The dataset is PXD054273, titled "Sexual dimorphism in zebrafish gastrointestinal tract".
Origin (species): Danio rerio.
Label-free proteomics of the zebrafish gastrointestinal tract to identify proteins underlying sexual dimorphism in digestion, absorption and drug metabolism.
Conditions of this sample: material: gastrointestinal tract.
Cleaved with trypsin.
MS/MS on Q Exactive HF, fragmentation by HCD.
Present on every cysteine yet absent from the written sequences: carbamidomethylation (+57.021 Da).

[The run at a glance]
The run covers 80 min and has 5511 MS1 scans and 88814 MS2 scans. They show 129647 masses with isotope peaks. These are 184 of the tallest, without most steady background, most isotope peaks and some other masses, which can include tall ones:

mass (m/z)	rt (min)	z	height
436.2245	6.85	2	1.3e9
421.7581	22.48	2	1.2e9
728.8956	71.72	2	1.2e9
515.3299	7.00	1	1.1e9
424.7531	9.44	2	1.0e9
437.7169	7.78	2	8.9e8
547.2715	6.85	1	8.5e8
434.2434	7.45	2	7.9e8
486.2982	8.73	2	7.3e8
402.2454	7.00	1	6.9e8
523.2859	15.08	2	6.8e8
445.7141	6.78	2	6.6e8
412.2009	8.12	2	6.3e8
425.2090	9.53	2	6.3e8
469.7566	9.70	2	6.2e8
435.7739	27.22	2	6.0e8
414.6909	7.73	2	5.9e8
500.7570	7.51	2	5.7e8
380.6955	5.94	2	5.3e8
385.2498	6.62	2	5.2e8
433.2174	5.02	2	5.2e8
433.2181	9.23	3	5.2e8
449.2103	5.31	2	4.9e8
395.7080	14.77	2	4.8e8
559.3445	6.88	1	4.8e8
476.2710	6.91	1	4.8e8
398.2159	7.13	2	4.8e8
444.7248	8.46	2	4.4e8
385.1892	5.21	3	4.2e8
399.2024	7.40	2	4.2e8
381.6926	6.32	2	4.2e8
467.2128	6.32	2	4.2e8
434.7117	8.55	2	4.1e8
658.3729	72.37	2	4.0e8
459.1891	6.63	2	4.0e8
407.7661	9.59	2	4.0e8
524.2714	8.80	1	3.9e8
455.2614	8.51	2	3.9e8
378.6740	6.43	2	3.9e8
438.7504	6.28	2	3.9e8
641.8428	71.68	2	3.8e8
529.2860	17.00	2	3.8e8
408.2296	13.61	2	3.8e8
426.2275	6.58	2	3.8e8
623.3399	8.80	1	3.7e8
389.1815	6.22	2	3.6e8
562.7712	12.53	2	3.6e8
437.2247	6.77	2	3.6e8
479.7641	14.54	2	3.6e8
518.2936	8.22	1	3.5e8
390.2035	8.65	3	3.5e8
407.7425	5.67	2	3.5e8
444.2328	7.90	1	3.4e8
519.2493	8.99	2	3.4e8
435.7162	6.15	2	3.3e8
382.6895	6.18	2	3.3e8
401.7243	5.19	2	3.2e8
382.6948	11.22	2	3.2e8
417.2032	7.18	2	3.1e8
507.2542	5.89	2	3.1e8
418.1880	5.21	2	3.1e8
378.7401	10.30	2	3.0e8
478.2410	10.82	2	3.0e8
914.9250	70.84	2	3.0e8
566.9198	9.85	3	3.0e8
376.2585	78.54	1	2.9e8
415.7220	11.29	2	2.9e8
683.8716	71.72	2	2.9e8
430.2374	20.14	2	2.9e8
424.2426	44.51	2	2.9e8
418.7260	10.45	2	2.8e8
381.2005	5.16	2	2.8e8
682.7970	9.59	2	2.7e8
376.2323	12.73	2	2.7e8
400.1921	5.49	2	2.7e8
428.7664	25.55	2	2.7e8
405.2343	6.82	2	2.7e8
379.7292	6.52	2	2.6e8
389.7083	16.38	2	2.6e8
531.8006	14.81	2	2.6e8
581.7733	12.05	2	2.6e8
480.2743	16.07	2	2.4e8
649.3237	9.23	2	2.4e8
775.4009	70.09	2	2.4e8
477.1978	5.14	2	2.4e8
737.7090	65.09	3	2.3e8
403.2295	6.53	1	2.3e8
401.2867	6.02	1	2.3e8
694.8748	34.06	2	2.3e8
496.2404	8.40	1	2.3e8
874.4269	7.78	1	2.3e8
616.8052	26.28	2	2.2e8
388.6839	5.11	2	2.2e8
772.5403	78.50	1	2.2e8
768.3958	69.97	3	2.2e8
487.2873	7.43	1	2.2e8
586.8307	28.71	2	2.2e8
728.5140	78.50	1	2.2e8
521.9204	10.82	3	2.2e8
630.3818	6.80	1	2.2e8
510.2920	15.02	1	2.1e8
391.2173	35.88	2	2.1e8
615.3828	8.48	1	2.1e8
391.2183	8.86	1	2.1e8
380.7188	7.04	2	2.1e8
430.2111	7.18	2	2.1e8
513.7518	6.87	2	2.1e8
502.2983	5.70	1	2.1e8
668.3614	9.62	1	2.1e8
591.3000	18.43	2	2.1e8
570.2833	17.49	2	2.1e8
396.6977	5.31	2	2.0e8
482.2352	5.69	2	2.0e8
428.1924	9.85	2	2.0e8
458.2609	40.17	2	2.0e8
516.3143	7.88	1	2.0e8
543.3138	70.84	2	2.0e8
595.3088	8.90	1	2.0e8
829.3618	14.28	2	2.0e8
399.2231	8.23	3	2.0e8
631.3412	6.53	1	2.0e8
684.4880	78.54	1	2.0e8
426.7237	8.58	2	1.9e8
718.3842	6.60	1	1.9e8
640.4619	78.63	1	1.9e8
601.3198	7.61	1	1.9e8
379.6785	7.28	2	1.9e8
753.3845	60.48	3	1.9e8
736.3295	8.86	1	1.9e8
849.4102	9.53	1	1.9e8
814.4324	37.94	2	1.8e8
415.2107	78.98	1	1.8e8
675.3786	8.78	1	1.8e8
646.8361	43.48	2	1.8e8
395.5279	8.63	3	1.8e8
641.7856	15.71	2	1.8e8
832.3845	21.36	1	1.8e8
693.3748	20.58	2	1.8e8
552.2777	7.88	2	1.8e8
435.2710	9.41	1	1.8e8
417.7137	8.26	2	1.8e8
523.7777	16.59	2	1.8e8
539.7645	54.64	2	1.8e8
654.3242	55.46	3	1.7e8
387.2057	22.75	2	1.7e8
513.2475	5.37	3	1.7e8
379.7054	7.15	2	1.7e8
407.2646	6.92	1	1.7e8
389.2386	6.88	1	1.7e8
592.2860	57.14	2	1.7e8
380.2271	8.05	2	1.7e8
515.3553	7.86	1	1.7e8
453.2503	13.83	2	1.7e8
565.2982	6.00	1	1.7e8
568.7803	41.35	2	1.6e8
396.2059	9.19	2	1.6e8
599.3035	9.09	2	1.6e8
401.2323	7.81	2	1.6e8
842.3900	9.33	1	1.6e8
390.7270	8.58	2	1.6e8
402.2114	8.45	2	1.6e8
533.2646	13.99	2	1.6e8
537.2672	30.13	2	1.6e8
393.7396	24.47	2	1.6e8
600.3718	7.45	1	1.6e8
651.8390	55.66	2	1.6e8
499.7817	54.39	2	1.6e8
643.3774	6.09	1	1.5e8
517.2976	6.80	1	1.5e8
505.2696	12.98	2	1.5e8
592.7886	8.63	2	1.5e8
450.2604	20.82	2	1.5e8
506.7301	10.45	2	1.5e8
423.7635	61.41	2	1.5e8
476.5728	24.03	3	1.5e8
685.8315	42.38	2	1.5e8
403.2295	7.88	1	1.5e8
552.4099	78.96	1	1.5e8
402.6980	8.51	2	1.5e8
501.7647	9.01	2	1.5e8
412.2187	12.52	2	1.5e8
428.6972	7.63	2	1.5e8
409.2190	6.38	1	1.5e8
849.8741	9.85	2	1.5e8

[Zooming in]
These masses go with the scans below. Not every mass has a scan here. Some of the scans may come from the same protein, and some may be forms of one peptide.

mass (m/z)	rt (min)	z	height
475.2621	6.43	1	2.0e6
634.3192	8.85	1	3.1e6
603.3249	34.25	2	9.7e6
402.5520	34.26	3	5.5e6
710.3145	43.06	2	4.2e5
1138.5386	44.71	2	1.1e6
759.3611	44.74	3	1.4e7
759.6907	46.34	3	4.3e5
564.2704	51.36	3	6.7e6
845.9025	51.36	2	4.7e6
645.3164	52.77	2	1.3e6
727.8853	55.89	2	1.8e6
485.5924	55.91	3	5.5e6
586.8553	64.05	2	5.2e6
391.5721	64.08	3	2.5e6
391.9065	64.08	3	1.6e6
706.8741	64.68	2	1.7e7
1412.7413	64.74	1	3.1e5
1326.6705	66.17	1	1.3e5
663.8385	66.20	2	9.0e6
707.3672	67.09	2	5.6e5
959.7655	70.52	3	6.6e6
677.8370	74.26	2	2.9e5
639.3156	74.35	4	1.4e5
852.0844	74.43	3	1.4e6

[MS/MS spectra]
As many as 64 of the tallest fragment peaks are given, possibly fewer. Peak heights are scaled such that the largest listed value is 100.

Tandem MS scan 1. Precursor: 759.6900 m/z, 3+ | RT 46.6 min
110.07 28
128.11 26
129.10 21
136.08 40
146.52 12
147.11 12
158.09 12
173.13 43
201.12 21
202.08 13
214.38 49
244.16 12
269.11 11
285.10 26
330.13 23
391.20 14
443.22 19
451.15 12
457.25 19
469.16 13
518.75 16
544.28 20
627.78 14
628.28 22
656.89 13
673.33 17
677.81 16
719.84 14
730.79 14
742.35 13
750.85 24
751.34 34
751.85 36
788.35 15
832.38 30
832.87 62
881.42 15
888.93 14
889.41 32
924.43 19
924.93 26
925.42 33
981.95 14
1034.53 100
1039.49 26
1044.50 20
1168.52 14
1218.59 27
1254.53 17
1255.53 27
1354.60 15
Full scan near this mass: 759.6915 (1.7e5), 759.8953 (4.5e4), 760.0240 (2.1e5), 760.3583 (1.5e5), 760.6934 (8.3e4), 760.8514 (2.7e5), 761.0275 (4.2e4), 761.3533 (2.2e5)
Interpreted peaks:
mz,ion
457.25,y(4)
544.28,y(5)
673.33,y(6)
788.35,y(7)
925.42,y(8)
1168.52,y(10)
1255.53,y(11)
628.28,y(11) 2+
1354.60,y(12)
677.81,y(12) 2+
751.34,y(13) 2+
832.87,y(14) 2+
889.41,y(15) 2+
924.93,y(16) 2+
981.95,y(17) 2+
201.12,b(2)
158.09,y(1)-NH3
173.13,a(2)
202.08,int SN
110.07,imm. H
136.08,imm. Y
Interpretation: VTNNALYFVSNEHN[Deamidated]ESPGQR
Probability correct: 0.95
From: Acta1 protein (dpp4, B5DDZ4)

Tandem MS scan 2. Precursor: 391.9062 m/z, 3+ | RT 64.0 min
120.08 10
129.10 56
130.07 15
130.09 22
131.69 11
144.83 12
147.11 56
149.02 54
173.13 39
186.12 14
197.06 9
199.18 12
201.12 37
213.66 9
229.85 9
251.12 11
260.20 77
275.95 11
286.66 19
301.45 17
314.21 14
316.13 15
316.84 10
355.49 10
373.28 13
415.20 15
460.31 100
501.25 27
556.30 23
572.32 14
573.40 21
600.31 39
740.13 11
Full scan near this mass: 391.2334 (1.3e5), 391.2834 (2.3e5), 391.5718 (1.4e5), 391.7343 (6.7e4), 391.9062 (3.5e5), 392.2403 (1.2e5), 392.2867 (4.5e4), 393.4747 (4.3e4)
Interpreted peaks:
mz,ion
147.11,y(1)
260.20,y(2)
373.28,y(3)
460.31,y(4)
573.40,y(5)
186.12,b(2)
501.25,b(4)
251.12,b(4) 2+
600.31,b(5)
129.10,y(1)-H2O
130.09,y(1)-NH3
572.32,a(5)
173.13,int IS-CO
201.12,int IS
314.21,int ISI
316.13,int WE
415.20,int WEV
Interpretation: GKWEVISILK at M+1
Probability correct: 0.99
From: Acta1 protein (dpp4, B5DDZ4)

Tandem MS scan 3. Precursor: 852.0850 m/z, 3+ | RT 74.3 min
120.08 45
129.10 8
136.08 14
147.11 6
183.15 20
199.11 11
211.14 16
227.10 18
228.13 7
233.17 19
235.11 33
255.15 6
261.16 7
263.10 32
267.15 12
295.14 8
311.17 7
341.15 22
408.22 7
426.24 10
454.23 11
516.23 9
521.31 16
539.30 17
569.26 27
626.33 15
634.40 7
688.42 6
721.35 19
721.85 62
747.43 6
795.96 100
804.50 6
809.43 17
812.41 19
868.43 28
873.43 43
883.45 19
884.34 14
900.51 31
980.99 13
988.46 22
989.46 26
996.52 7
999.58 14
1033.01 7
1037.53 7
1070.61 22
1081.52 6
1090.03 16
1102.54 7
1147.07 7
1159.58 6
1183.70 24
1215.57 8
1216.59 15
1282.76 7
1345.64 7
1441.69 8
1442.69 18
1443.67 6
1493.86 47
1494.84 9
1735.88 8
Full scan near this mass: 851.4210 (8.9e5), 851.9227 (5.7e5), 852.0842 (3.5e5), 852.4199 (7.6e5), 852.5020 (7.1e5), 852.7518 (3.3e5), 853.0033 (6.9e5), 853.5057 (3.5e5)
Interpreted peaks:
mz,ion
147.11,y(1)
539.30,y(5)
626.33,y(6)
812.41,y(7)
883.45,y(8)
996.52,y(9)
1159.58,y(10)
1735.88,y(15)
868.43,y(15) 2+
1033.01,y(18) 2+
1090.03,y(19) 2+
263.10,b(2)
129.10,y(1)-H2O
267.15,y(2)-NH3
1081.52,y(19)-NH3 2+
235.11,a(2)
120.08,imm. F
136.08,imm. Y
Interpretation: DFINTDIPHDVQYLAWSPTGHK
Probability correct: 0.99
From: Acta1 protein (dpp4, B5DDZ4)
Another precursor seems to contribute: LPPNVLAVPDLLESVK/2 at m/z 852.50, with b(2) 211.14, b(5) 521.31, y(6) 688.42, b(8) 804.50, y(8) 900.51, y(10) 1070.61, y(11) 1183.70, y(12) 1282.76, y(14) 1493.86

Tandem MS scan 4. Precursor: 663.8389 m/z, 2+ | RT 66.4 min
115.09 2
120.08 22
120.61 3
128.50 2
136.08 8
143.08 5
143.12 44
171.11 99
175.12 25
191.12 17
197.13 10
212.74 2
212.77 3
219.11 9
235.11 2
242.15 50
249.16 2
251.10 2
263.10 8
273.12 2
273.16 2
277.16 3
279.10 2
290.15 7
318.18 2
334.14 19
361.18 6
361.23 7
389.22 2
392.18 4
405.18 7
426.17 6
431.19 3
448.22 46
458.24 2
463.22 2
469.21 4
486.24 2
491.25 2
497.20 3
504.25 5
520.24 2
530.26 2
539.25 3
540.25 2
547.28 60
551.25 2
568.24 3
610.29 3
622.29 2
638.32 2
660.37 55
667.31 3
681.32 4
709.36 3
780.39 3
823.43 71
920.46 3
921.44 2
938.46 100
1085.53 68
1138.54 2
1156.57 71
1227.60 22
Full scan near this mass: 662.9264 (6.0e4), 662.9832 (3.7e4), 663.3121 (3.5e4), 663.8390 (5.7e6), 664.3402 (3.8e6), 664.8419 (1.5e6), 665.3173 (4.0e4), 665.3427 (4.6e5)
Interpreted peaks:
mz,ion
175.12,y(1)
290.15,y(2)
361.18,y(3)
448.22,y(4)
547.28,y(5)
660.37,y(6)
823.43,y(7)
938.46,y(8)
1085.53,y(9)
1156.57,y(10)
1227.60,y(11)
171.11,b(2)
242.15,b(3)
389.22,b(4)
504.25,b(5)
667.31,b(6)
780.39,b(7)
273.12,y(2)-NH3
431.19,y(4)-NH3
530.26,y(5)-NH3
1138.54,y(10)-H2O
486.24,b(5)-H2O
143.12,a(2)
361.23,a(4)
115.09,int AA-CO
143.08,int AA
191.12,int AF-CO
219.11,int AF
235.11,int FD-CO
249.16,int YL-CO
251.10,int DY-CO
263.10,int FD
277.16,int YL
279.10,int DY
334.14,int AFD
392.18,int DYL
405.18,int AAFD
426.17,int FDY
491.25,int DYLV
497.20,int AFDY
539.25,int FDYL
120.08,imm. F
136.08,imm. Y
Interpretation: VAAFDYLVSADR
Probability correct: 0.99
From: Acta1 protein (dpp4, B5DDZ4)

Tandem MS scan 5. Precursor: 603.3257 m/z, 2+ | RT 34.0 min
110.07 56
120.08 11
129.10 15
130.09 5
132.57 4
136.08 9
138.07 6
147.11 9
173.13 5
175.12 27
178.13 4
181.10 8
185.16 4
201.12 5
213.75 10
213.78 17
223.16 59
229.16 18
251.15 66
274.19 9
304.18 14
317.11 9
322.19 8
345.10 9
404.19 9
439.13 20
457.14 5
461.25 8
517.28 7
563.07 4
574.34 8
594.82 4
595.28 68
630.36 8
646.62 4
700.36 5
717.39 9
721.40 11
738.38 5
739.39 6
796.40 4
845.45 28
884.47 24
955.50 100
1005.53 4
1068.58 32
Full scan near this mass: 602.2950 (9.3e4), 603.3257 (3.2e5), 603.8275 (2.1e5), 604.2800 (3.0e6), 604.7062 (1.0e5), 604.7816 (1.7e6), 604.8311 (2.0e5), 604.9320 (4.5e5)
Interpreted peaks:
mz,ion
175.12,y(1)
461.25,y(4)
574.34,y(5)
721.40,y(6)
884.47,y(7)
955.50,y(8)
1068.58,y(9)
251.15,b(2)
322.19,b(3)
304.18,b(3)-H2O
223.16,a(2)
594.82,precursor-NH3 2+
110.07,imm. H
120.08,imm. F
136.08,imm. Y
Interpretation: HLAYFIGTQR
Probability correct: 0.99
From: Acta1 protein (dpp4, B5DDZ4)

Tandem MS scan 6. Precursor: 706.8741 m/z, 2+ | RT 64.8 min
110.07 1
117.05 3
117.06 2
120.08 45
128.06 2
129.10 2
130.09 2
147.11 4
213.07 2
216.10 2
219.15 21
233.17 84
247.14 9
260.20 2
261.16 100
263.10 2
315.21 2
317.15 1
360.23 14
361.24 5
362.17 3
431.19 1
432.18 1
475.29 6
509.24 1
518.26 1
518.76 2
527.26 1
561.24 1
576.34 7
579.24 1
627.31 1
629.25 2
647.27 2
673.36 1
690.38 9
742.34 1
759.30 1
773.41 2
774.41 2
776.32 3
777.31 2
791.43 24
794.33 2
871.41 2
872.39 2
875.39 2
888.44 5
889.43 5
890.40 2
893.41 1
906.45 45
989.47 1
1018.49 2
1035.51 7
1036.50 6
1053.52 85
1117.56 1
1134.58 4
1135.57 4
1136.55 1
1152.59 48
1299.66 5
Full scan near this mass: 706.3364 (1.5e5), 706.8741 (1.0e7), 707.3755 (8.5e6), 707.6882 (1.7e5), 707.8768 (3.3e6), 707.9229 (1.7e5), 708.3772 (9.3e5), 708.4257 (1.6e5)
Interpreted peaks:
mz,ion
147.11,y(1)
260.20,y(2)
361.24,y(3)
475.29,y(4)
576.34,y(5)
690.38,y(6)
791.43,y(7)
906.45,y(8)
1053.52,y(9)
527.26,y(9) 2+
1152.59,y(10)
1299.66,y(11)
261.16,b(2)
360.23,b(3)
129.10,y(1)-H2O
130.09,y(1)-NH3
673.36,y(6)-NH3
773.41,y(7)-H2O
888.44,y(8)-H2O
889.43,y(8)-NH3
1035.51,y(9)-H2O
1036.50,y(9)-NH3
518.26,y(9)-H2O 2+
1134.58,y(10)-H2O
1135.57,y(10)-NH3
233.17,a(2)
216.10,int TN
219.15,int FV-CO
247.14,int FV
263.10,int FD
317.15,int TNT
362.17,int VFD
431.19,int TNTN
509.24,int FVFD
120.08,imm. F
518.76,y(9)-H2O 2+ 13C
Interpretation: LFVFDTNTNTIK
Probability correct: 0.99
From: Acta1 protein (dpp4, B5DDZ4)

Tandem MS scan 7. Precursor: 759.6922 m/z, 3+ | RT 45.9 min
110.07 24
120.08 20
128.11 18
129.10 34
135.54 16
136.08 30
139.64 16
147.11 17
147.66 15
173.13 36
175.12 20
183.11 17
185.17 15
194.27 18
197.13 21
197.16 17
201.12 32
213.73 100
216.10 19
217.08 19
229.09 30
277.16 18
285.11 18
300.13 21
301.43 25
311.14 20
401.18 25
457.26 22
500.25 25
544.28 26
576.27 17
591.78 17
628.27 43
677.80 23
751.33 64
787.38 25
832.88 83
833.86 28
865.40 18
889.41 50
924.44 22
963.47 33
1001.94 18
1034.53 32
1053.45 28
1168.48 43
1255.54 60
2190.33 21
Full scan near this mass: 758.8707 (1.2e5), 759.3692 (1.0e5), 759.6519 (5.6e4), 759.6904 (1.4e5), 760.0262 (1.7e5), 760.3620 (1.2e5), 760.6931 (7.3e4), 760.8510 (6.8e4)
Same precursor as scan 1. A modification may sit on another residue here, which would move the fragments between the two sites. Shared peaks include that scan's y(4), y(5), y(11), y(11) 2+, y(12) 2+, y(13) 2+, y(14) 2+ and y(15) 2+.
Interpreted peaks:
mz,ion
175.12,y(1)
457.26,y(4)
544.28,y(5)
787.38,y(7)
924.44,y(8)
1053.45,y(9)
1168.48,y(10)
1255.54,y(11)
628.27,y(11) 2+
677.80,y(12) 2+
751.33,y(13) 2+
832.88,y(14) 2+
889.41,y(15) 2+
201.12,b(2)
500.25,b(5)
183.11,b(2)-H2O
173.13,a(2)
216.10,int TN
217.08,int ES
229.09,int NN
300.13,int NNA
311.14,int YF
401.18,int TNNA
110.07,imm. H
120.08,imm. F
136.08,imm. Y
Interpretation: VTNNALYFVSN[Deamidated]EHNESPGQR
Probability correct: 0.95
From: Acta1 protein (dpp4, B5DDZ4)

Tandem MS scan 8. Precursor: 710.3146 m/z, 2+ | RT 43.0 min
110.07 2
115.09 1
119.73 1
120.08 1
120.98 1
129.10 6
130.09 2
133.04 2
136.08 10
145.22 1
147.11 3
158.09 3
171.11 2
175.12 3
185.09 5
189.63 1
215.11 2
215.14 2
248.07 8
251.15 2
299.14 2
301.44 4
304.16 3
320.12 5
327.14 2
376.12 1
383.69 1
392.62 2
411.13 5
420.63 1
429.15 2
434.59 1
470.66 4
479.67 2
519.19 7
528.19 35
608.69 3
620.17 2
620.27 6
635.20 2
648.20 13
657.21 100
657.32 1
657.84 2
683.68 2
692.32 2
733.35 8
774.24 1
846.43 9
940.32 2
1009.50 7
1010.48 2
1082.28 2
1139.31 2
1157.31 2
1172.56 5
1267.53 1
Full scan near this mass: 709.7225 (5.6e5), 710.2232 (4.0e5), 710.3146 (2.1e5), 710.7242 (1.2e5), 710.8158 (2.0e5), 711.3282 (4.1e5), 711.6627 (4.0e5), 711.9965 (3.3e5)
Interpreted peaks:
mz,ion
175.12,y(1)
304.16,y(2)
620.27,y(5)
733.35,y(6)
846.43,y(7)
1009.50,y(8)
1172.56,y(9)
248.07,b(2)
411.13,b(3)
158.09,y(1)-NH3
133.04,imm. C(cam)
136.08,imm. Y
Interpretation: SCYYILSNDER
Probability correct: 0.99
From: Acta1 protein (dpp4, B5DDZ4)

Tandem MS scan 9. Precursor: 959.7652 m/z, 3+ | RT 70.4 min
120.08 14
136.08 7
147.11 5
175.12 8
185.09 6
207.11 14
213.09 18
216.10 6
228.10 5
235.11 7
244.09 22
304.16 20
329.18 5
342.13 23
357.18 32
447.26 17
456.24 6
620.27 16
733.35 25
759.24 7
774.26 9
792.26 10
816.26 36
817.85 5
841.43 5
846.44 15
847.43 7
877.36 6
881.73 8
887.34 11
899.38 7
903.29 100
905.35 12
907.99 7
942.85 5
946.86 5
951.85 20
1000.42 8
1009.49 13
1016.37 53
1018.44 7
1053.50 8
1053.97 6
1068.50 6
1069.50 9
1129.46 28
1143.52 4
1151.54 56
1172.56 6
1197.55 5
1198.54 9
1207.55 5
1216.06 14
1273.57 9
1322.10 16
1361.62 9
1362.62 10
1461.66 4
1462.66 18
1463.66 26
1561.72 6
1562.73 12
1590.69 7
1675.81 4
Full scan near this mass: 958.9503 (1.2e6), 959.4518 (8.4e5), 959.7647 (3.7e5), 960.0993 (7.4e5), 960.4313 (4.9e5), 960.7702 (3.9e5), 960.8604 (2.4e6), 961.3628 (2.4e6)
Relative to scan 8, this peptide measures about 1457.66 Da heavier. Recurring here: scan 8's y(1), y(2), y(5), y(6), y(7) and y(8).
Interpreted peaks:
mz,ion
175.12,y(1)
304.16,y(2)
620.27,y(5)
733.35,y(6)
846.44,y(7)
1009.49,y(8)
1590.69,y(13)
1151.54,y(19) 2+
1216.06,y(20) 2+
1273.57,y(21) 2+
1322.10,y(22) 2+
881.73,y(22) 3+
235.11,b(2)
1207.55,y(20)-NH3 2+
207.11,a(2)
342.13,int PDE
120.08,imm. F
136.08,imm. Y
Interpretation: FSPDEPVFRPDGNSCYYILSNDER
Probability correct: 0.99
From: Acta1 protein (dpp4, B5DDZ4)
Another precursor seems to contribute: NELVTYEWNDETLYK/2 at m/z 958.95, with y(1) 147.11, b(2) 244.09, b(3) 357.18, b(4) 456.24, y(9) 1197.55, y(11) 1461.66

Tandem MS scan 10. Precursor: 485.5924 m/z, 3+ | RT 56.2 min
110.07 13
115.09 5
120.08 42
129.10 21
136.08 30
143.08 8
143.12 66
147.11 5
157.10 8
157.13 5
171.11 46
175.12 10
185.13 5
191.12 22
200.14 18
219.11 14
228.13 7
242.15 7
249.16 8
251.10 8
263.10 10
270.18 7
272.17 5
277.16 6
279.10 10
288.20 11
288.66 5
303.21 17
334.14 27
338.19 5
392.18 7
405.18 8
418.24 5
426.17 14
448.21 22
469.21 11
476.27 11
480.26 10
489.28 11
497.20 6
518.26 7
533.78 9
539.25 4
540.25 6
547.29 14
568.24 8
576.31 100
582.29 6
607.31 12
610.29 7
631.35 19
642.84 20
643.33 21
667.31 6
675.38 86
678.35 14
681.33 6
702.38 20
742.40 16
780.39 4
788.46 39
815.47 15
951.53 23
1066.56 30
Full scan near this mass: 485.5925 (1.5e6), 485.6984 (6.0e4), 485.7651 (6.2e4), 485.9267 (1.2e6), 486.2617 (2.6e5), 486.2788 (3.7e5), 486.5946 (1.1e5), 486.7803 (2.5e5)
Against scan 4, the neutral mass is about 128.09 Da heavier. The peaks in common include that scan's b(2), b(3), b(6) and b(7). Moved by the same mass: scan 4's y(1) to 303.21 (y(2) here), y(2) to 418.24 (y(3) here), y(3) to 489.28 (y(4) here), y(4) to 576.31 (y(5) here), y(5) to 675.38 (y(6) here).
Interpreted peaks:
mz,ion
147.11,y(1)
303.21,y(2)
418.24,y(3)
489.28,y(4)
576.31,y(5)
288.66,y(5) 2+
675.38,y(6)
338.19,y(6) 2+
788.46,y(7)
951.53,y(8)
476.27,y(8) 2+
1066.56,y(9)
533.78,y(9) 2+
607.31,y(10) 2+
642.84,y(11) 2+
678.35,y(12) 2+
171.11,b(2)
242.15,b(3)
667.31,b(6)
780.39,b(7)
129.10,y(1)-H2O
143.12,a(2)
115.09,int AA-CO
143.08,int AA
191.12,int AF-CO
219.11,int AF
249.16,int YL-CO
251.10,int DY-CO
263.10,int FD
277.16,int YL
279.10,int DY
334.14,int AFD
392.18,int DYL
405.18,int AAFD
426.17,int FDY
497.20,int AFDY
539.25,int FDYL
120.08,imm. F
136.08,imm. Y
643.33,y(11) 2+ 13C
Interpretation: VAAFDYLVSADRK
Probability correct: 0.99
From: Acta1 protein (dpp4, B5DDZ4)

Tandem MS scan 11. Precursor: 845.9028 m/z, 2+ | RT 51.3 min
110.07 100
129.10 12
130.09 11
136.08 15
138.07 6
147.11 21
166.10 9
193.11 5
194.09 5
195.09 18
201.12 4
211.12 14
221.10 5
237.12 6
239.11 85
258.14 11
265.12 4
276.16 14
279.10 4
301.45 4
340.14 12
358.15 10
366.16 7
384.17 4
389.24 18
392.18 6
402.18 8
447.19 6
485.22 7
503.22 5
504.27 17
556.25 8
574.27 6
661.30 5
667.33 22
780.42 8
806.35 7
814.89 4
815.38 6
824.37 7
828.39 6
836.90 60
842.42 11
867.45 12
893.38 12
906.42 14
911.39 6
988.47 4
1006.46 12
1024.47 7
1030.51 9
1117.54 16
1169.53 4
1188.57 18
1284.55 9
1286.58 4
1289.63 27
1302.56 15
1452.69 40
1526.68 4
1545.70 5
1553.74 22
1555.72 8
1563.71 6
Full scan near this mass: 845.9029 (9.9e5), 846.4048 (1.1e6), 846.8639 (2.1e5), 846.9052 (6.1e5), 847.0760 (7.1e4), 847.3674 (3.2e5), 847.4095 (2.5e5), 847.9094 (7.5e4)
Interpreted peaks:
mz,ion
147.11,y(1)
276.16,y(2)
389.24,y(3)
504.27,y(4)
667.33,y(5)
780.42,y(6)
867.45,y(7)
1030.51,y(8)
1117.54,y(9)
1188.57,y(10)
1289.63,y(11)
1452.69,y(12)
1553.74,y(13)
239.11,b(2)
402.18,b(3)
503.22,b(4)
574.27,b(5)
661.30,b(6)
911.39,b(8)
1024.47,b(9)
1302.56,b(11)
129.10,y(1)-H2O
130.09,y(1)-NH3
258.14,y(2)-H2O
221.10,b(2)-H2O
384.17,b(3)-H2O
485.22,b(4)-H2O
556.25,b(5)-H2O
806.35,b(7)-H2O
893.38,b(8)-H2O
447.19,b(8)-H2O 2+
1006.46,b(9)-H2O
1169.53,b(10)-H2O
1284.55,b(11)-H2O
1526.68,b(13)-H2O
211.12,a(2)
836.90,precursor-H2O 2+
201.12,int SI
237.12,int TY-CO
265.12,int TY
279.10,int YD
392.18,int IYD
110.07,imm. H
136.08,imm. Y
Interpretation: HTYTASYSIYDLEK
Probability correct: 0.99
From: Acta1 protein (dpp4, B5DDZ4)

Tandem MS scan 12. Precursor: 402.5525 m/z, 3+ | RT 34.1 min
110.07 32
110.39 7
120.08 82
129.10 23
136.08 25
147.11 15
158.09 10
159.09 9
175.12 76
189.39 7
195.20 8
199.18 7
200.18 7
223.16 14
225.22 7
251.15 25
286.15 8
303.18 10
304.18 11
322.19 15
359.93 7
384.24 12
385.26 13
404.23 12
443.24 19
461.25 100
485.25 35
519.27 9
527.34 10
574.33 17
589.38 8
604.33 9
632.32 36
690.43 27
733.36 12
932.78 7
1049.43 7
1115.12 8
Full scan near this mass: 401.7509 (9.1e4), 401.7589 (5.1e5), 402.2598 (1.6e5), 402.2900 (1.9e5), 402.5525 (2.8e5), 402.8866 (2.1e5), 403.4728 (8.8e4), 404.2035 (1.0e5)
Same neutral mass as scan 5, at another charge and at about the same time. Shared peaks include that scan's b(2), b(3), y(1), y(4) and y(5).
Interpreted peaks:
mz,ion
175.12,y(1)
303.18,y(2)
404.23,y(3)
461.25,y(4)
574.33,y(5)
251.15,b(2)
322.19,b(3)
485.25,b(4)
632.32,b(5)
158.09,y(1)-NH3
286.15,y(2)-NH3
443.24,y(4)-H2O
304.18,b(3)-H2O
223.16,a(2)
110.07,imm. H
120.08,imm. F
136.08,imm. Y
Interpretation: HLAYFIGTQR
Probability correct: 0.99
From: Acta1 protein (dpp4, B5DDZ4)

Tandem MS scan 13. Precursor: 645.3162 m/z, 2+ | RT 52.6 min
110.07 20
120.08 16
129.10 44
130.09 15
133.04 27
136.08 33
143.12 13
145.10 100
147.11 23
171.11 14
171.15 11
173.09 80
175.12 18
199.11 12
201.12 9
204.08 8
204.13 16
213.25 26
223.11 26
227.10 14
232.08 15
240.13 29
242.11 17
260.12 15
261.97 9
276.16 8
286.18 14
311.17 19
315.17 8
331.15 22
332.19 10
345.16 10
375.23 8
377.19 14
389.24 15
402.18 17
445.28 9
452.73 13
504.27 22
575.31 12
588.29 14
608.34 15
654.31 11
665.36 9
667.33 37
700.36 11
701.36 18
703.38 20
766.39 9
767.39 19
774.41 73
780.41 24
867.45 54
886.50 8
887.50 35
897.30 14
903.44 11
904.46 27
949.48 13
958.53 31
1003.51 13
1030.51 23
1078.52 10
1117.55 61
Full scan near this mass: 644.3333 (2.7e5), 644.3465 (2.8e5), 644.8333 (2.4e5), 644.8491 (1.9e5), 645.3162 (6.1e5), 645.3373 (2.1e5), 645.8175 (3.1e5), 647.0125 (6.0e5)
Relative to scan 11, this peptide measures about 401.17 Da lighter. Recurring here: scan 11's y(2), y(3), y(4), y(5), y(6), y(7), y(8) and y(9). Moved by the same mass: scan 11's b(5) to 173.09 (b(2) here), b(6) to 260.12 (b(3) here).
Interpreted peaks:
mz,ion
147.11,y(1)
276.16,y(2)
389.24,y(3)
504.27,y(4)
667.33,y(5)
780.41,y(6)
867.45,y(7)
1030.51,y(8)
1117.55,y(9)
173.09,b(2)
260.12,b(3)
129.10,y(1)-H2O
130.09,y(1)-NH3
242.11,b(3)-H2O
145.10,a(2)
136.08,imm. Y
Interpretation: TASYSIYDLEK
Probability correct: 0.99
From: Acta1 protein (dpp4, B5DDZ4)

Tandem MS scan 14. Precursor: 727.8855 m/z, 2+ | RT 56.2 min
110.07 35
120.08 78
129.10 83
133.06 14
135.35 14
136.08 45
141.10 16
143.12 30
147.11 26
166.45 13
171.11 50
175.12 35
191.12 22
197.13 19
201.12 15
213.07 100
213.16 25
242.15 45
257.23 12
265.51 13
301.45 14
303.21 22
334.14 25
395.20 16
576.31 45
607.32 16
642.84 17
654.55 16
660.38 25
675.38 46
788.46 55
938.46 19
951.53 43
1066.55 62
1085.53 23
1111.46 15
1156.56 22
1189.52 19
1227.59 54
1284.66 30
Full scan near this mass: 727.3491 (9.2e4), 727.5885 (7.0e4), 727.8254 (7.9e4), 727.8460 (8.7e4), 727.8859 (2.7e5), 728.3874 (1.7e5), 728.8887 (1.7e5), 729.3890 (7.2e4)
Same neutral mass as scan 10, in a different charge state and at about the same time. Shared peaks include scan 10's y(2), y(5), y(6), y(7), y(8), y(9), y(10) 2+ and y(11) 2+.
Interpreted peaks:
mz,ion
147.11,y(1)
303.21,y(2)
576.31,y(5)
675.38,y(6)
788.46,y(7)
951.53,y(8)
1066.55,y(9)
607.32,y(10) 2+
1284.66,y(11)
642.84,y(11) 2+
171.11,b(2)
242.15,b(3)
129.10,y(1)-H2O
143.12,a(2)
213.16,int LV
334.14,int AFD
120.08,imm. F
136.08,imm. Y
Interpretation: VAAFDYLVSADRK
Probability correct: 0.99
From: Acta1 protein (dpp4, B5DDZ4)

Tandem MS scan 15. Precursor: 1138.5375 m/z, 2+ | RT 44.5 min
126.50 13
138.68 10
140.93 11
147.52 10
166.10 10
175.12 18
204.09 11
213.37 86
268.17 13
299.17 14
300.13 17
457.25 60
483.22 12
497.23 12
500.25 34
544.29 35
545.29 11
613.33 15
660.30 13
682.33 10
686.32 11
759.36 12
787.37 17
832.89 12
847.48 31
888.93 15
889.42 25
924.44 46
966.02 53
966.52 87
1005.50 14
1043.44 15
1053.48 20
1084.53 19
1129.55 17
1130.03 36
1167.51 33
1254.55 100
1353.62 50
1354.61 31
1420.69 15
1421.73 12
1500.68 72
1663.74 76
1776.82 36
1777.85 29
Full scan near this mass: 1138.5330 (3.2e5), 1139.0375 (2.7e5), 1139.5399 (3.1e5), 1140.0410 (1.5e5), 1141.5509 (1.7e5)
Against scan 1, the neutral mass is about 0.99 Da lighter. Recurring here: scan 1's y(4) and y(5). Shifted by that mass: scan 1's y(7) to 787.37, y(8) to 924.44, y(10) to 1167.51, y(11) to 1254.55, y(12) to 1353.62.
Interpreted peaks:
mz,ion
175.12,y(1)
457.25,y(4)
544.29,y(5)
787.37,y(7)
924.44,y(8)
1053.48,y(9)
1167.51,y(10)
1254.55,y(11)
1353.62,y(12)
1500.68,y(13)
1663.74,y(14)
1776.82,y(15)
888.93,y(15) 2+
500.25,b(5)
613.33,b(6)
483.22,b(5)-NH3
759.36,b(7)-NH3
1005.50,b(9)-NH3
1129.55,precursor-H2O 2+
1130.03,precursor-NH3 2+
299.17,int NAL
300.13,int NNA
Interpretation: VTNNALYFVSNEHNESPGQR
Probability correct: 0.99
From: Acta1 protein (dpp4, B5DDZ4)

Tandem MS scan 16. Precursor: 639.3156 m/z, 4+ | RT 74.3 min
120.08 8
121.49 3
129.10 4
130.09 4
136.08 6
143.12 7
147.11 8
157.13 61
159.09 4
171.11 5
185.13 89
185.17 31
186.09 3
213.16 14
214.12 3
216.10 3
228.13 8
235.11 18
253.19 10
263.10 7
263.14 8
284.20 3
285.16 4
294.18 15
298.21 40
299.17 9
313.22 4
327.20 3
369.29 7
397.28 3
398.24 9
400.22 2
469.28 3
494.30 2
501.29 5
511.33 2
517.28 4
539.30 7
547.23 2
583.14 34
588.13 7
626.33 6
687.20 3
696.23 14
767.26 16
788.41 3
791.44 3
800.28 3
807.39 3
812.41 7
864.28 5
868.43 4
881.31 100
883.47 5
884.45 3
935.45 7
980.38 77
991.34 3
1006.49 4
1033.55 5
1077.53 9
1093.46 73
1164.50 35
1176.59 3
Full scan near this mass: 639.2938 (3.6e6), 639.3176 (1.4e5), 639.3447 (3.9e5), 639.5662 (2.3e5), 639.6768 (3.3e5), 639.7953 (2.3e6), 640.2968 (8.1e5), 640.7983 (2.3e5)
The same neutral mass as scan 3, in a different charge state and at about the same time. The peaks in common include that scan's b(2), y(1), y(5), y(6), y(7) and y(15) 2+.
Interpreted peaks:
mz,ion
147.11,y(1)
539.30,y(5)
626.33,y(6)
812.41,y(7)
868.43,y(15) 2+
263.10,b(2)
129.10,y(1)-H2O
130.09,y(1)-NH3
235.11,a(2)
120.08,imm. F
136.08,imm. Y
159.09,imm. W
Interpretation: DFINTDIPHDVQYLAWSPTGHK
Probability correct: 0.90
From: Acta1 protein (dpp4, B5DDZ4)
Another precursor seems to contribute: VAGISGALAVAAGAYGAHGFR/3 at m/z 639.34, with b(2) 171.11, b(3) 228.13, y(7) 807.39, y(9) 935.45, y(10) 1006.49, y(11) 1077.53, y(12) 1176.59

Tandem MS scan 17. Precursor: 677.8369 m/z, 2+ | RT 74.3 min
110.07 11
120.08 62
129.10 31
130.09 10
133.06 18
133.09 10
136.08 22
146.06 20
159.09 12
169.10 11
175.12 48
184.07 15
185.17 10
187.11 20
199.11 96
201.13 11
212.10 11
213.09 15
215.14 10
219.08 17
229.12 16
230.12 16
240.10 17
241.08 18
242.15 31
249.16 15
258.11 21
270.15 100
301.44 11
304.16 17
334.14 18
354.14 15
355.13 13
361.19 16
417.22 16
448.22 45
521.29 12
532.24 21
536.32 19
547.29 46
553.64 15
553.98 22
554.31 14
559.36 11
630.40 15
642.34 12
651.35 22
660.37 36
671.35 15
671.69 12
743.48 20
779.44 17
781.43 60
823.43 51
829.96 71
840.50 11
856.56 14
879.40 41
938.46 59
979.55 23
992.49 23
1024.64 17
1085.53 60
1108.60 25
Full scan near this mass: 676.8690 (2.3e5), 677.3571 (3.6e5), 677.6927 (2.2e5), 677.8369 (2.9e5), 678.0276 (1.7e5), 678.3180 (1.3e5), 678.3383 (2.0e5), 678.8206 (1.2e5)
Against scan 4, the neutral mass is about 28.00 Da heavier. Recurring here: that scan's y(1), y(3), y(4), y(5), y(6), y(7), y(8) and y(9). Shifted by that mass: that scan's b(2) to 199.11, b(3) to 270.15, b(4) to 417.22, b(5) to 532.24.
Interpreted peaks:
mz,ion
175.12,y(1)
361.19,y(3)
448.22,y(4)
547.29,y(5)
660.37,y(6)
823.43,y(7)
938.46,y(8)
1085.53,y(9)
199.11,b(2)
270.15,b(3)
417.22,b(4)
532.24,b(5)
242.15,a(3)
169.10,int VS-H2O
187.11,int VS
334.14,int AFD
120.08,imm. F
136.08,imm. Y
Interpretation: [Formyl]-VAAFDYLVSADR
Probability correct: 0.90
From: Acta1 protein (dpp4, B5DDZ4)

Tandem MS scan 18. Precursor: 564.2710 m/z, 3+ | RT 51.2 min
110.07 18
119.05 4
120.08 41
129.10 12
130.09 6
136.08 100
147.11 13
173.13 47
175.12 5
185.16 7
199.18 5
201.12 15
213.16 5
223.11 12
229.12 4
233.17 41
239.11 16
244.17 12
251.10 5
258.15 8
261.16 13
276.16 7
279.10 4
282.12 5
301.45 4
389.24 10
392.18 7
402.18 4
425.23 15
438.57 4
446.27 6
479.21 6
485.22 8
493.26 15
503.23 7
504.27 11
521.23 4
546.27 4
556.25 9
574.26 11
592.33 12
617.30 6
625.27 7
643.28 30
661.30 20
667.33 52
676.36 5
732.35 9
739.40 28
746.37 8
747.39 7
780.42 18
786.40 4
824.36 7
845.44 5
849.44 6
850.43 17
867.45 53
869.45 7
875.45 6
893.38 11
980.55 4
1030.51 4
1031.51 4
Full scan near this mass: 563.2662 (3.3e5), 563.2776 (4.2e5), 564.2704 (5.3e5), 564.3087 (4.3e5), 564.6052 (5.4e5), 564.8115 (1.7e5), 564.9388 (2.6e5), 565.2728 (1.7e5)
The same neutral mass as scan 11, at another charge and at about the same time. Recurring here: scan 11's y(1), y(2), y(3), y(4), y(5), y(6), y(7) and y(8).
Interpreted peaks:
mz,ion
147.11,y(1)
276.16,y(2)
389.24,y(3)
504.27,y(4)
667.33,y(5)
780.42,y(6)
867.45,y(7)
1030.51,y(8)
239.11,b(2)
402.18,b(3)
503.23,b(4)
574.26,b(5)
661.30,b(6)
824.36,b(7)
129.10,y(1)-H2O
130.09,y(1)-NH3
258.15,y(2)-H2O
849.44,y(7)-H2O
850.43,y(7)-NH3
425.23,y(7)-H2O 2+
485.22,b(4)-H2O
556.25,b(5)-H2O
643.28,b(6)-H2O
893.38,b(8)-H2O
546.27,a(5)
173.13,int SI-CO
201.12,int SI
223.11,int SY-CO
229.12,int DL
251.10,int SY
279.10,int YD
392.18,int IYD
479.21,int SIYD
521.23,int YDLE
110.07,imm. H
136.08,imm. Y
1031.51,y(8) 13C
Interpretation: HTYTASYSIYDLEK
Probability correct: 0.99
From: Acta1 protein (dpp4, B5DDZ4)
Another precursor seems to contribute: FLQFVTGTSK/2 at m/z 564.31, with b(2) 261.16, y(5) 493.26, y(6) 592.33, y(7) 739.40, y(9) 980.55

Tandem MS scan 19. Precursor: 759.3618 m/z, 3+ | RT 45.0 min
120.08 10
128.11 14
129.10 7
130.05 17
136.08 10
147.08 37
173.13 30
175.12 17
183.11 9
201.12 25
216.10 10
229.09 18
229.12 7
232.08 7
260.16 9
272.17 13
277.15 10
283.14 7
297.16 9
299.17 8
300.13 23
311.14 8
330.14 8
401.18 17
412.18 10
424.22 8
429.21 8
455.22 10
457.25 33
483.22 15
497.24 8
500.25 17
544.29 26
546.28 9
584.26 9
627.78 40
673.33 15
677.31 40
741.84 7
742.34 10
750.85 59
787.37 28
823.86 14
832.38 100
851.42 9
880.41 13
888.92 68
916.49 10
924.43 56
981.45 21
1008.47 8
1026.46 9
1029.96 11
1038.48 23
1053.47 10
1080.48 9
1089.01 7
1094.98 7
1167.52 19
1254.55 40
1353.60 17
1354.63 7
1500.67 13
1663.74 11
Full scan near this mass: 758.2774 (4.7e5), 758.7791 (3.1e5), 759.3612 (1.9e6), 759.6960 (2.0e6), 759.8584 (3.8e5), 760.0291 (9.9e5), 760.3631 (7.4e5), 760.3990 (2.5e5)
Same neutral mass as scan 15, at another charge. The peaks in common include that scan's y(8), y(9), y(10), y(11), y(12), y(13), y(14) and y(15) 2+.
Interpreted peaks:
mz,ion
175.12,y(1)
457.25,y(4)
544.29,y(5)
673.33,y(6)
787.37,y(7)
924.43,y(8)
1053.47,y(9)
1167.52,y(10)
584.26,y(10) 2+
1254.55,y(11)
627.78,y(11) 2+
1353.60,y(12)
677.31,y(12) 2+
1500.67,y(13)
750.85,y(13) 2+
1663.74,y(14)
832.38,y(14) 2+
888.92,y(15) 2+
981.45,y(17) 2+
1038.48,y(18) 2+
1089.01,y(19) 2+
201.12,b(2)
429.21,b(4)
500.25,b(5)
741.84,y(13)-H2O 2+
742.34,y(13)-NH3 2+
823.86,y(14)-NH3 2+
880.41,y(15)-NH3 2+
1029.96,y(18)-NH3 2+
1080.48,y(19)-NH3 2+
183.11,b(2)-H2O
297.16,b(3)-H2O
412.18,b(4)-NH3
483.22,b(5)-NH3
173.13,a(2)
216.10,int TN
229.09,int NN
277.15,int LY
283.14,int YF-CO
299.17,int NAL
300.13,int NNA
311.14,int YF
330.14,int TNN
401.18,int TNNA
424.22,int LYF
497.24,int YFVS
120.08,imm. F
136.08,imm. Y
Interpretation: VTNNALYFVSNEHNESPGQR
Probability correct: 0.99
From: Acta1 protein (dpp4, B5DDZ4)

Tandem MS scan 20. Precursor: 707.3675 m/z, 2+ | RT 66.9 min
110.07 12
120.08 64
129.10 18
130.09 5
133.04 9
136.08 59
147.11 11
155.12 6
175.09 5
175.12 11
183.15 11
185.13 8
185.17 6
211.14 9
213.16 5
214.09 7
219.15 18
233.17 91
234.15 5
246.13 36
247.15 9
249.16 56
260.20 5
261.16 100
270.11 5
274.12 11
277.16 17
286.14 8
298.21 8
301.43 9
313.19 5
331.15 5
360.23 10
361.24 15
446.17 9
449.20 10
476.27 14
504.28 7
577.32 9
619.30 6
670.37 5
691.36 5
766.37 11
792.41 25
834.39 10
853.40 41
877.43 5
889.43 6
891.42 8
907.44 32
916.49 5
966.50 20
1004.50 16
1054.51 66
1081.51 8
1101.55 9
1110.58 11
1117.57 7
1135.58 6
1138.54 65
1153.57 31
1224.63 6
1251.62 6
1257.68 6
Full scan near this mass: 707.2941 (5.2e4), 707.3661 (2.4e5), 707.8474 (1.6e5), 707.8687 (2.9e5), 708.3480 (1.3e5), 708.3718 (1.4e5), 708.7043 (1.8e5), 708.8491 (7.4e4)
Against scan 6, the neutral mass is about 0.99 Da heavier. Shared peaks include that scan's b(2), b(3), y(1), y(2) and y(3). Shifted by that mass: scan 6's y(4) to 476.27, y(5) to 577.32, y(6) to 691.36, y(7) to 792.41, y(8) to 907.44.
Interpreted peaks:
mz,ion
147.11,y(1)
260.20,y(2)
361.24,y(3)
476.27,y(4)
577.32,y(5)
691.36,y(6)
792.41,y(7)
907.44,y(8)
1054.51,y(9)
1153.57,y(10)
261.16,b(2)
360.23,b(3)
129.10,y(1)-H2O
130.09,y(1)-NH3
889.43,y(8)-H2O
1135.58,y(10)-H2O
233.17,a(2)
219.15,int FV-CO
247.15,int FV
120.08,imm. F
Interpretation: LFVFDTNTN[Deamidated]TIK
Probability correct: 0.99
From: Acta1 protein (dpp4, B5DDZ4)

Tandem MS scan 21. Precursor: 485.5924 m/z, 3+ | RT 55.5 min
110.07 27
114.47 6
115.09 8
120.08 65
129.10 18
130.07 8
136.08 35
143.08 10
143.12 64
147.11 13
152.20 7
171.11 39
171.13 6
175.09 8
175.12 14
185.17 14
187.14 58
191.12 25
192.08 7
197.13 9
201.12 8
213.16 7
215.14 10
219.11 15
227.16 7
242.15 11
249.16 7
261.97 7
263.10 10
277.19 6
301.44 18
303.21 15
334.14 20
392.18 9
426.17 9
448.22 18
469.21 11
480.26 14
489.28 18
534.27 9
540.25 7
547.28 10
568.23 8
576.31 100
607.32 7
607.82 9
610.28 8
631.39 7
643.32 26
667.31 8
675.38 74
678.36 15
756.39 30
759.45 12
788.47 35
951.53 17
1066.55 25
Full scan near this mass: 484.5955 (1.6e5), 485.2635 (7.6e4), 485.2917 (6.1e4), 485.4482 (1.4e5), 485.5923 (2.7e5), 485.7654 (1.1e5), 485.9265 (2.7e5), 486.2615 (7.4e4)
Same precursor as scan 10. The peaks in common include that scan's y(4), y(5), y(6), y(7), y(8), y(9), y(10) 2+ and y(12) 2+.
Interpreted peaks:
mz,ion
147.11,y(1)
303.21,y(2)
489.28,y(4)
576.31,y(5)
675.38,y(6)
788.47,y(7)
951.53,y(8)
1066.55,y(9)
607.32,y(10) 2+
678.36,y(12) 2+
171.11,b(2)
242.15,b(3)
667.31,b(6)
129.10,y(1)-H2O
143.12,a(2)
115.09,int AA-CO
143.08,int AA
185.17,int LV-CO
191.12,int AF-CO
213.16,int LV
219.11,int AF
263.10,int FD
334.14,int AFD
392.18,int DYL
120.08,imm. F
136.08,imm. Y
607.82,y(10) 2+ 13C
Interpretation: VAAFDYLVSADRK
Probability correct: 0.99
From: Acta1 protein (dpp4, B5DDZ4)

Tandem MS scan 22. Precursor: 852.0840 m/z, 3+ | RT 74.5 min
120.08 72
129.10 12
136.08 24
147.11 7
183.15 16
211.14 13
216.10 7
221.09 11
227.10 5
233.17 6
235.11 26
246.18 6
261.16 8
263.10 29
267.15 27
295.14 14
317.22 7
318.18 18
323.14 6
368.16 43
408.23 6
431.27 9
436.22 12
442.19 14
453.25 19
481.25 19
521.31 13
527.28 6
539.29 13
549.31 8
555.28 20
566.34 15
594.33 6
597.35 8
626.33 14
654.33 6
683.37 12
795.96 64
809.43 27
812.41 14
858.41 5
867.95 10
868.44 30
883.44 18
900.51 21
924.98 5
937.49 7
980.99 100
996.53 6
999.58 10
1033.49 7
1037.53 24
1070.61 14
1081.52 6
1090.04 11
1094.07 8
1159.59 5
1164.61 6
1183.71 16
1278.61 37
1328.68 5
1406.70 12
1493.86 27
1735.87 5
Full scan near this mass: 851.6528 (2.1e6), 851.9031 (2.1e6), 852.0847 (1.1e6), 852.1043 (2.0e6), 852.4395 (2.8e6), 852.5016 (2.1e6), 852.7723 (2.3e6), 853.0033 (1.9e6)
Same precursor as scan 3 and at about the same time. Recurring here: scan 3's y(6), y(7), y(8), y(9), y(10), y(15), y(15) 2+ and y(19) 2+.
Interpreted peaks:
mz,ion
147.11,y(1)
539.29,y(5)
626.33,y(6)
812.41,y(7)
883.44,y(8)
996.53,y(9)
1159.59,y(10)
1735.87,y(15)
868.44,y(15) 2+
924.98,y(16) 2+
1090.04,y(19) 2+
263.10,b(2)
129.10,y(1)-H2O
267.15,y(2)-NH3
1081.52,y(19)-NH3 2+
235.11,a(2)
120.08,imm. F
136.08,imm. Y
Interpretation: DFINTDIPHDVQYLAWSPTGHK
Probability correct: 0.99
From: Acta1 protein (dpp4, B5DDZ4)
Another precursor seems to contribute: LPPNVLAVPDLLESVK/2 at m/z 852.50, with b(2) 211.14, y(2) 246.18, b(5) 521.31, y(8) 900.51, y(9) 999.58, y(10) 1070.61, y(14) 1493.86

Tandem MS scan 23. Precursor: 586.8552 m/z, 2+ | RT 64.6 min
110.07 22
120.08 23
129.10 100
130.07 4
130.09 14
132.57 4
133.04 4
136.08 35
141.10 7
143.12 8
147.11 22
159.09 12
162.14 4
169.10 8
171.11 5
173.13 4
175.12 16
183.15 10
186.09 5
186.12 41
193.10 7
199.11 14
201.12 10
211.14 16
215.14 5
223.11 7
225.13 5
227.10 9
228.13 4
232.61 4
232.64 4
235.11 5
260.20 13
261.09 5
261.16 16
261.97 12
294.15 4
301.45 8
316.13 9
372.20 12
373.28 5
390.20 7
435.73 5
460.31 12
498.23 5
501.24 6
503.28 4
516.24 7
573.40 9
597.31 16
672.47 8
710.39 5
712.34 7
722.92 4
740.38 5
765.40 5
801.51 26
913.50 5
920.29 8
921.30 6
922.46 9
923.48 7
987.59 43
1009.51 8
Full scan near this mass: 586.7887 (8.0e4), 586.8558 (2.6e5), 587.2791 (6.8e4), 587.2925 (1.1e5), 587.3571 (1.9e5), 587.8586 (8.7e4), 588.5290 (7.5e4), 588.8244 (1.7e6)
Interpreted peaks:
mz,ion
147.11,y(1)
260.20,y(2)
373.28,y(3)
460.31,y(4)
573.40,y(5)
672.47,y(6)
801.51,y(7)
987.59,y(8)
186.12,b(2)
372.20,b(3)
501.24,b(4)
913.50,b(8)
129.10,y(1)-H2O
130.09,y(1)-NH3
169.10,b(2)-NH3
159.09,imm. W
Interpretation: GKWEVISILK
Probability correct: 0.99
From: Acta1 protein (dpp4, B5DDZ4)

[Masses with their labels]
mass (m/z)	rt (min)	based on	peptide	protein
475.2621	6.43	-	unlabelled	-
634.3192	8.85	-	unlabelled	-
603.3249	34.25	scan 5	HLAYFIGTQR	dpp4
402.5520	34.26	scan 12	HLAYFIGTQR	dpp4
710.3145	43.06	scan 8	SCYYILSNDER	dpp4
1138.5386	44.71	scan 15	VTNNALYFVSNEHNESPGQR	dpp4
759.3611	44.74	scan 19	VTNNALYFVSNEHNESPGQR	dpp4
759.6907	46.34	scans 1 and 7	VTNNALYFVSN[Deamidated]EHNESPGQR	dpp4
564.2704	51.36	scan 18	HTYTASYSIYDLEK	dpp4
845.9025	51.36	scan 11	HTYTASYSIYDLEK	dpp4
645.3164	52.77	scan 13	TASYSIYDLEK	dpp4
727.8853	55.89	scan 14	VAAFDYLVSADRK	dpp4
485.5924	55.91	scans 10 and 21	VAAFDYLVSADRK	dpp4
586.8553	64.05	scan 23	GKWEVISILK	dpp4
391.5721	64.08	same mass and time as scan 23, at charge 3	GKWEVISILK	dpp4
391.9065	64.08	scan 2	GKWEVISILK at M+1	dpp4
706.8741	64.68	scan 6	LFVFDTNTNTIK	dpp4
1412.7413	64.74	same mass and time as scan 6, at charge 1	LFVFDTNTNTIK	dpp4
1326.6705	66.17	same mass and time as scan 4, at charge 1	VAAFDYLVSADR	dpp4
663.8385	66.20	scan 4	VAAFDYLVSADR	dpp4
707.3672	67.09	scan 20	LFVFDTNTN[Deamidated]TIK	dpp4
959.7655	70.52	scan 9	FSPDEPVFRPDGNSCYYILSNDER	dpp4
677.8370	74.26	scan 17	[Formyl]-VAAFDYLVSADR	dpp4
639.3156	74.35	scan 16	DFINTDIPHDVQYLAWSPTGHK	dpp4
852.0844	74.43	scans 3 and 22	DFINTDIPHDVQYLAWSPTGHK	dpp4

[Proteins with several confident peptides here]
- Scans 1, 2, 3, 4, 5, 6, 7, 8, 9, 10, 11, 12, 13, 14, 15, 16, 17, 18, 19, 20, 21, 22 and 23: 11 peptides of Acta1 protein (dpp4, B5DDZ4). These scans cover residues 95-107, 121-134, 136-157, 260-271, 340-363, 366-375 and 381-410 of its 742 residues.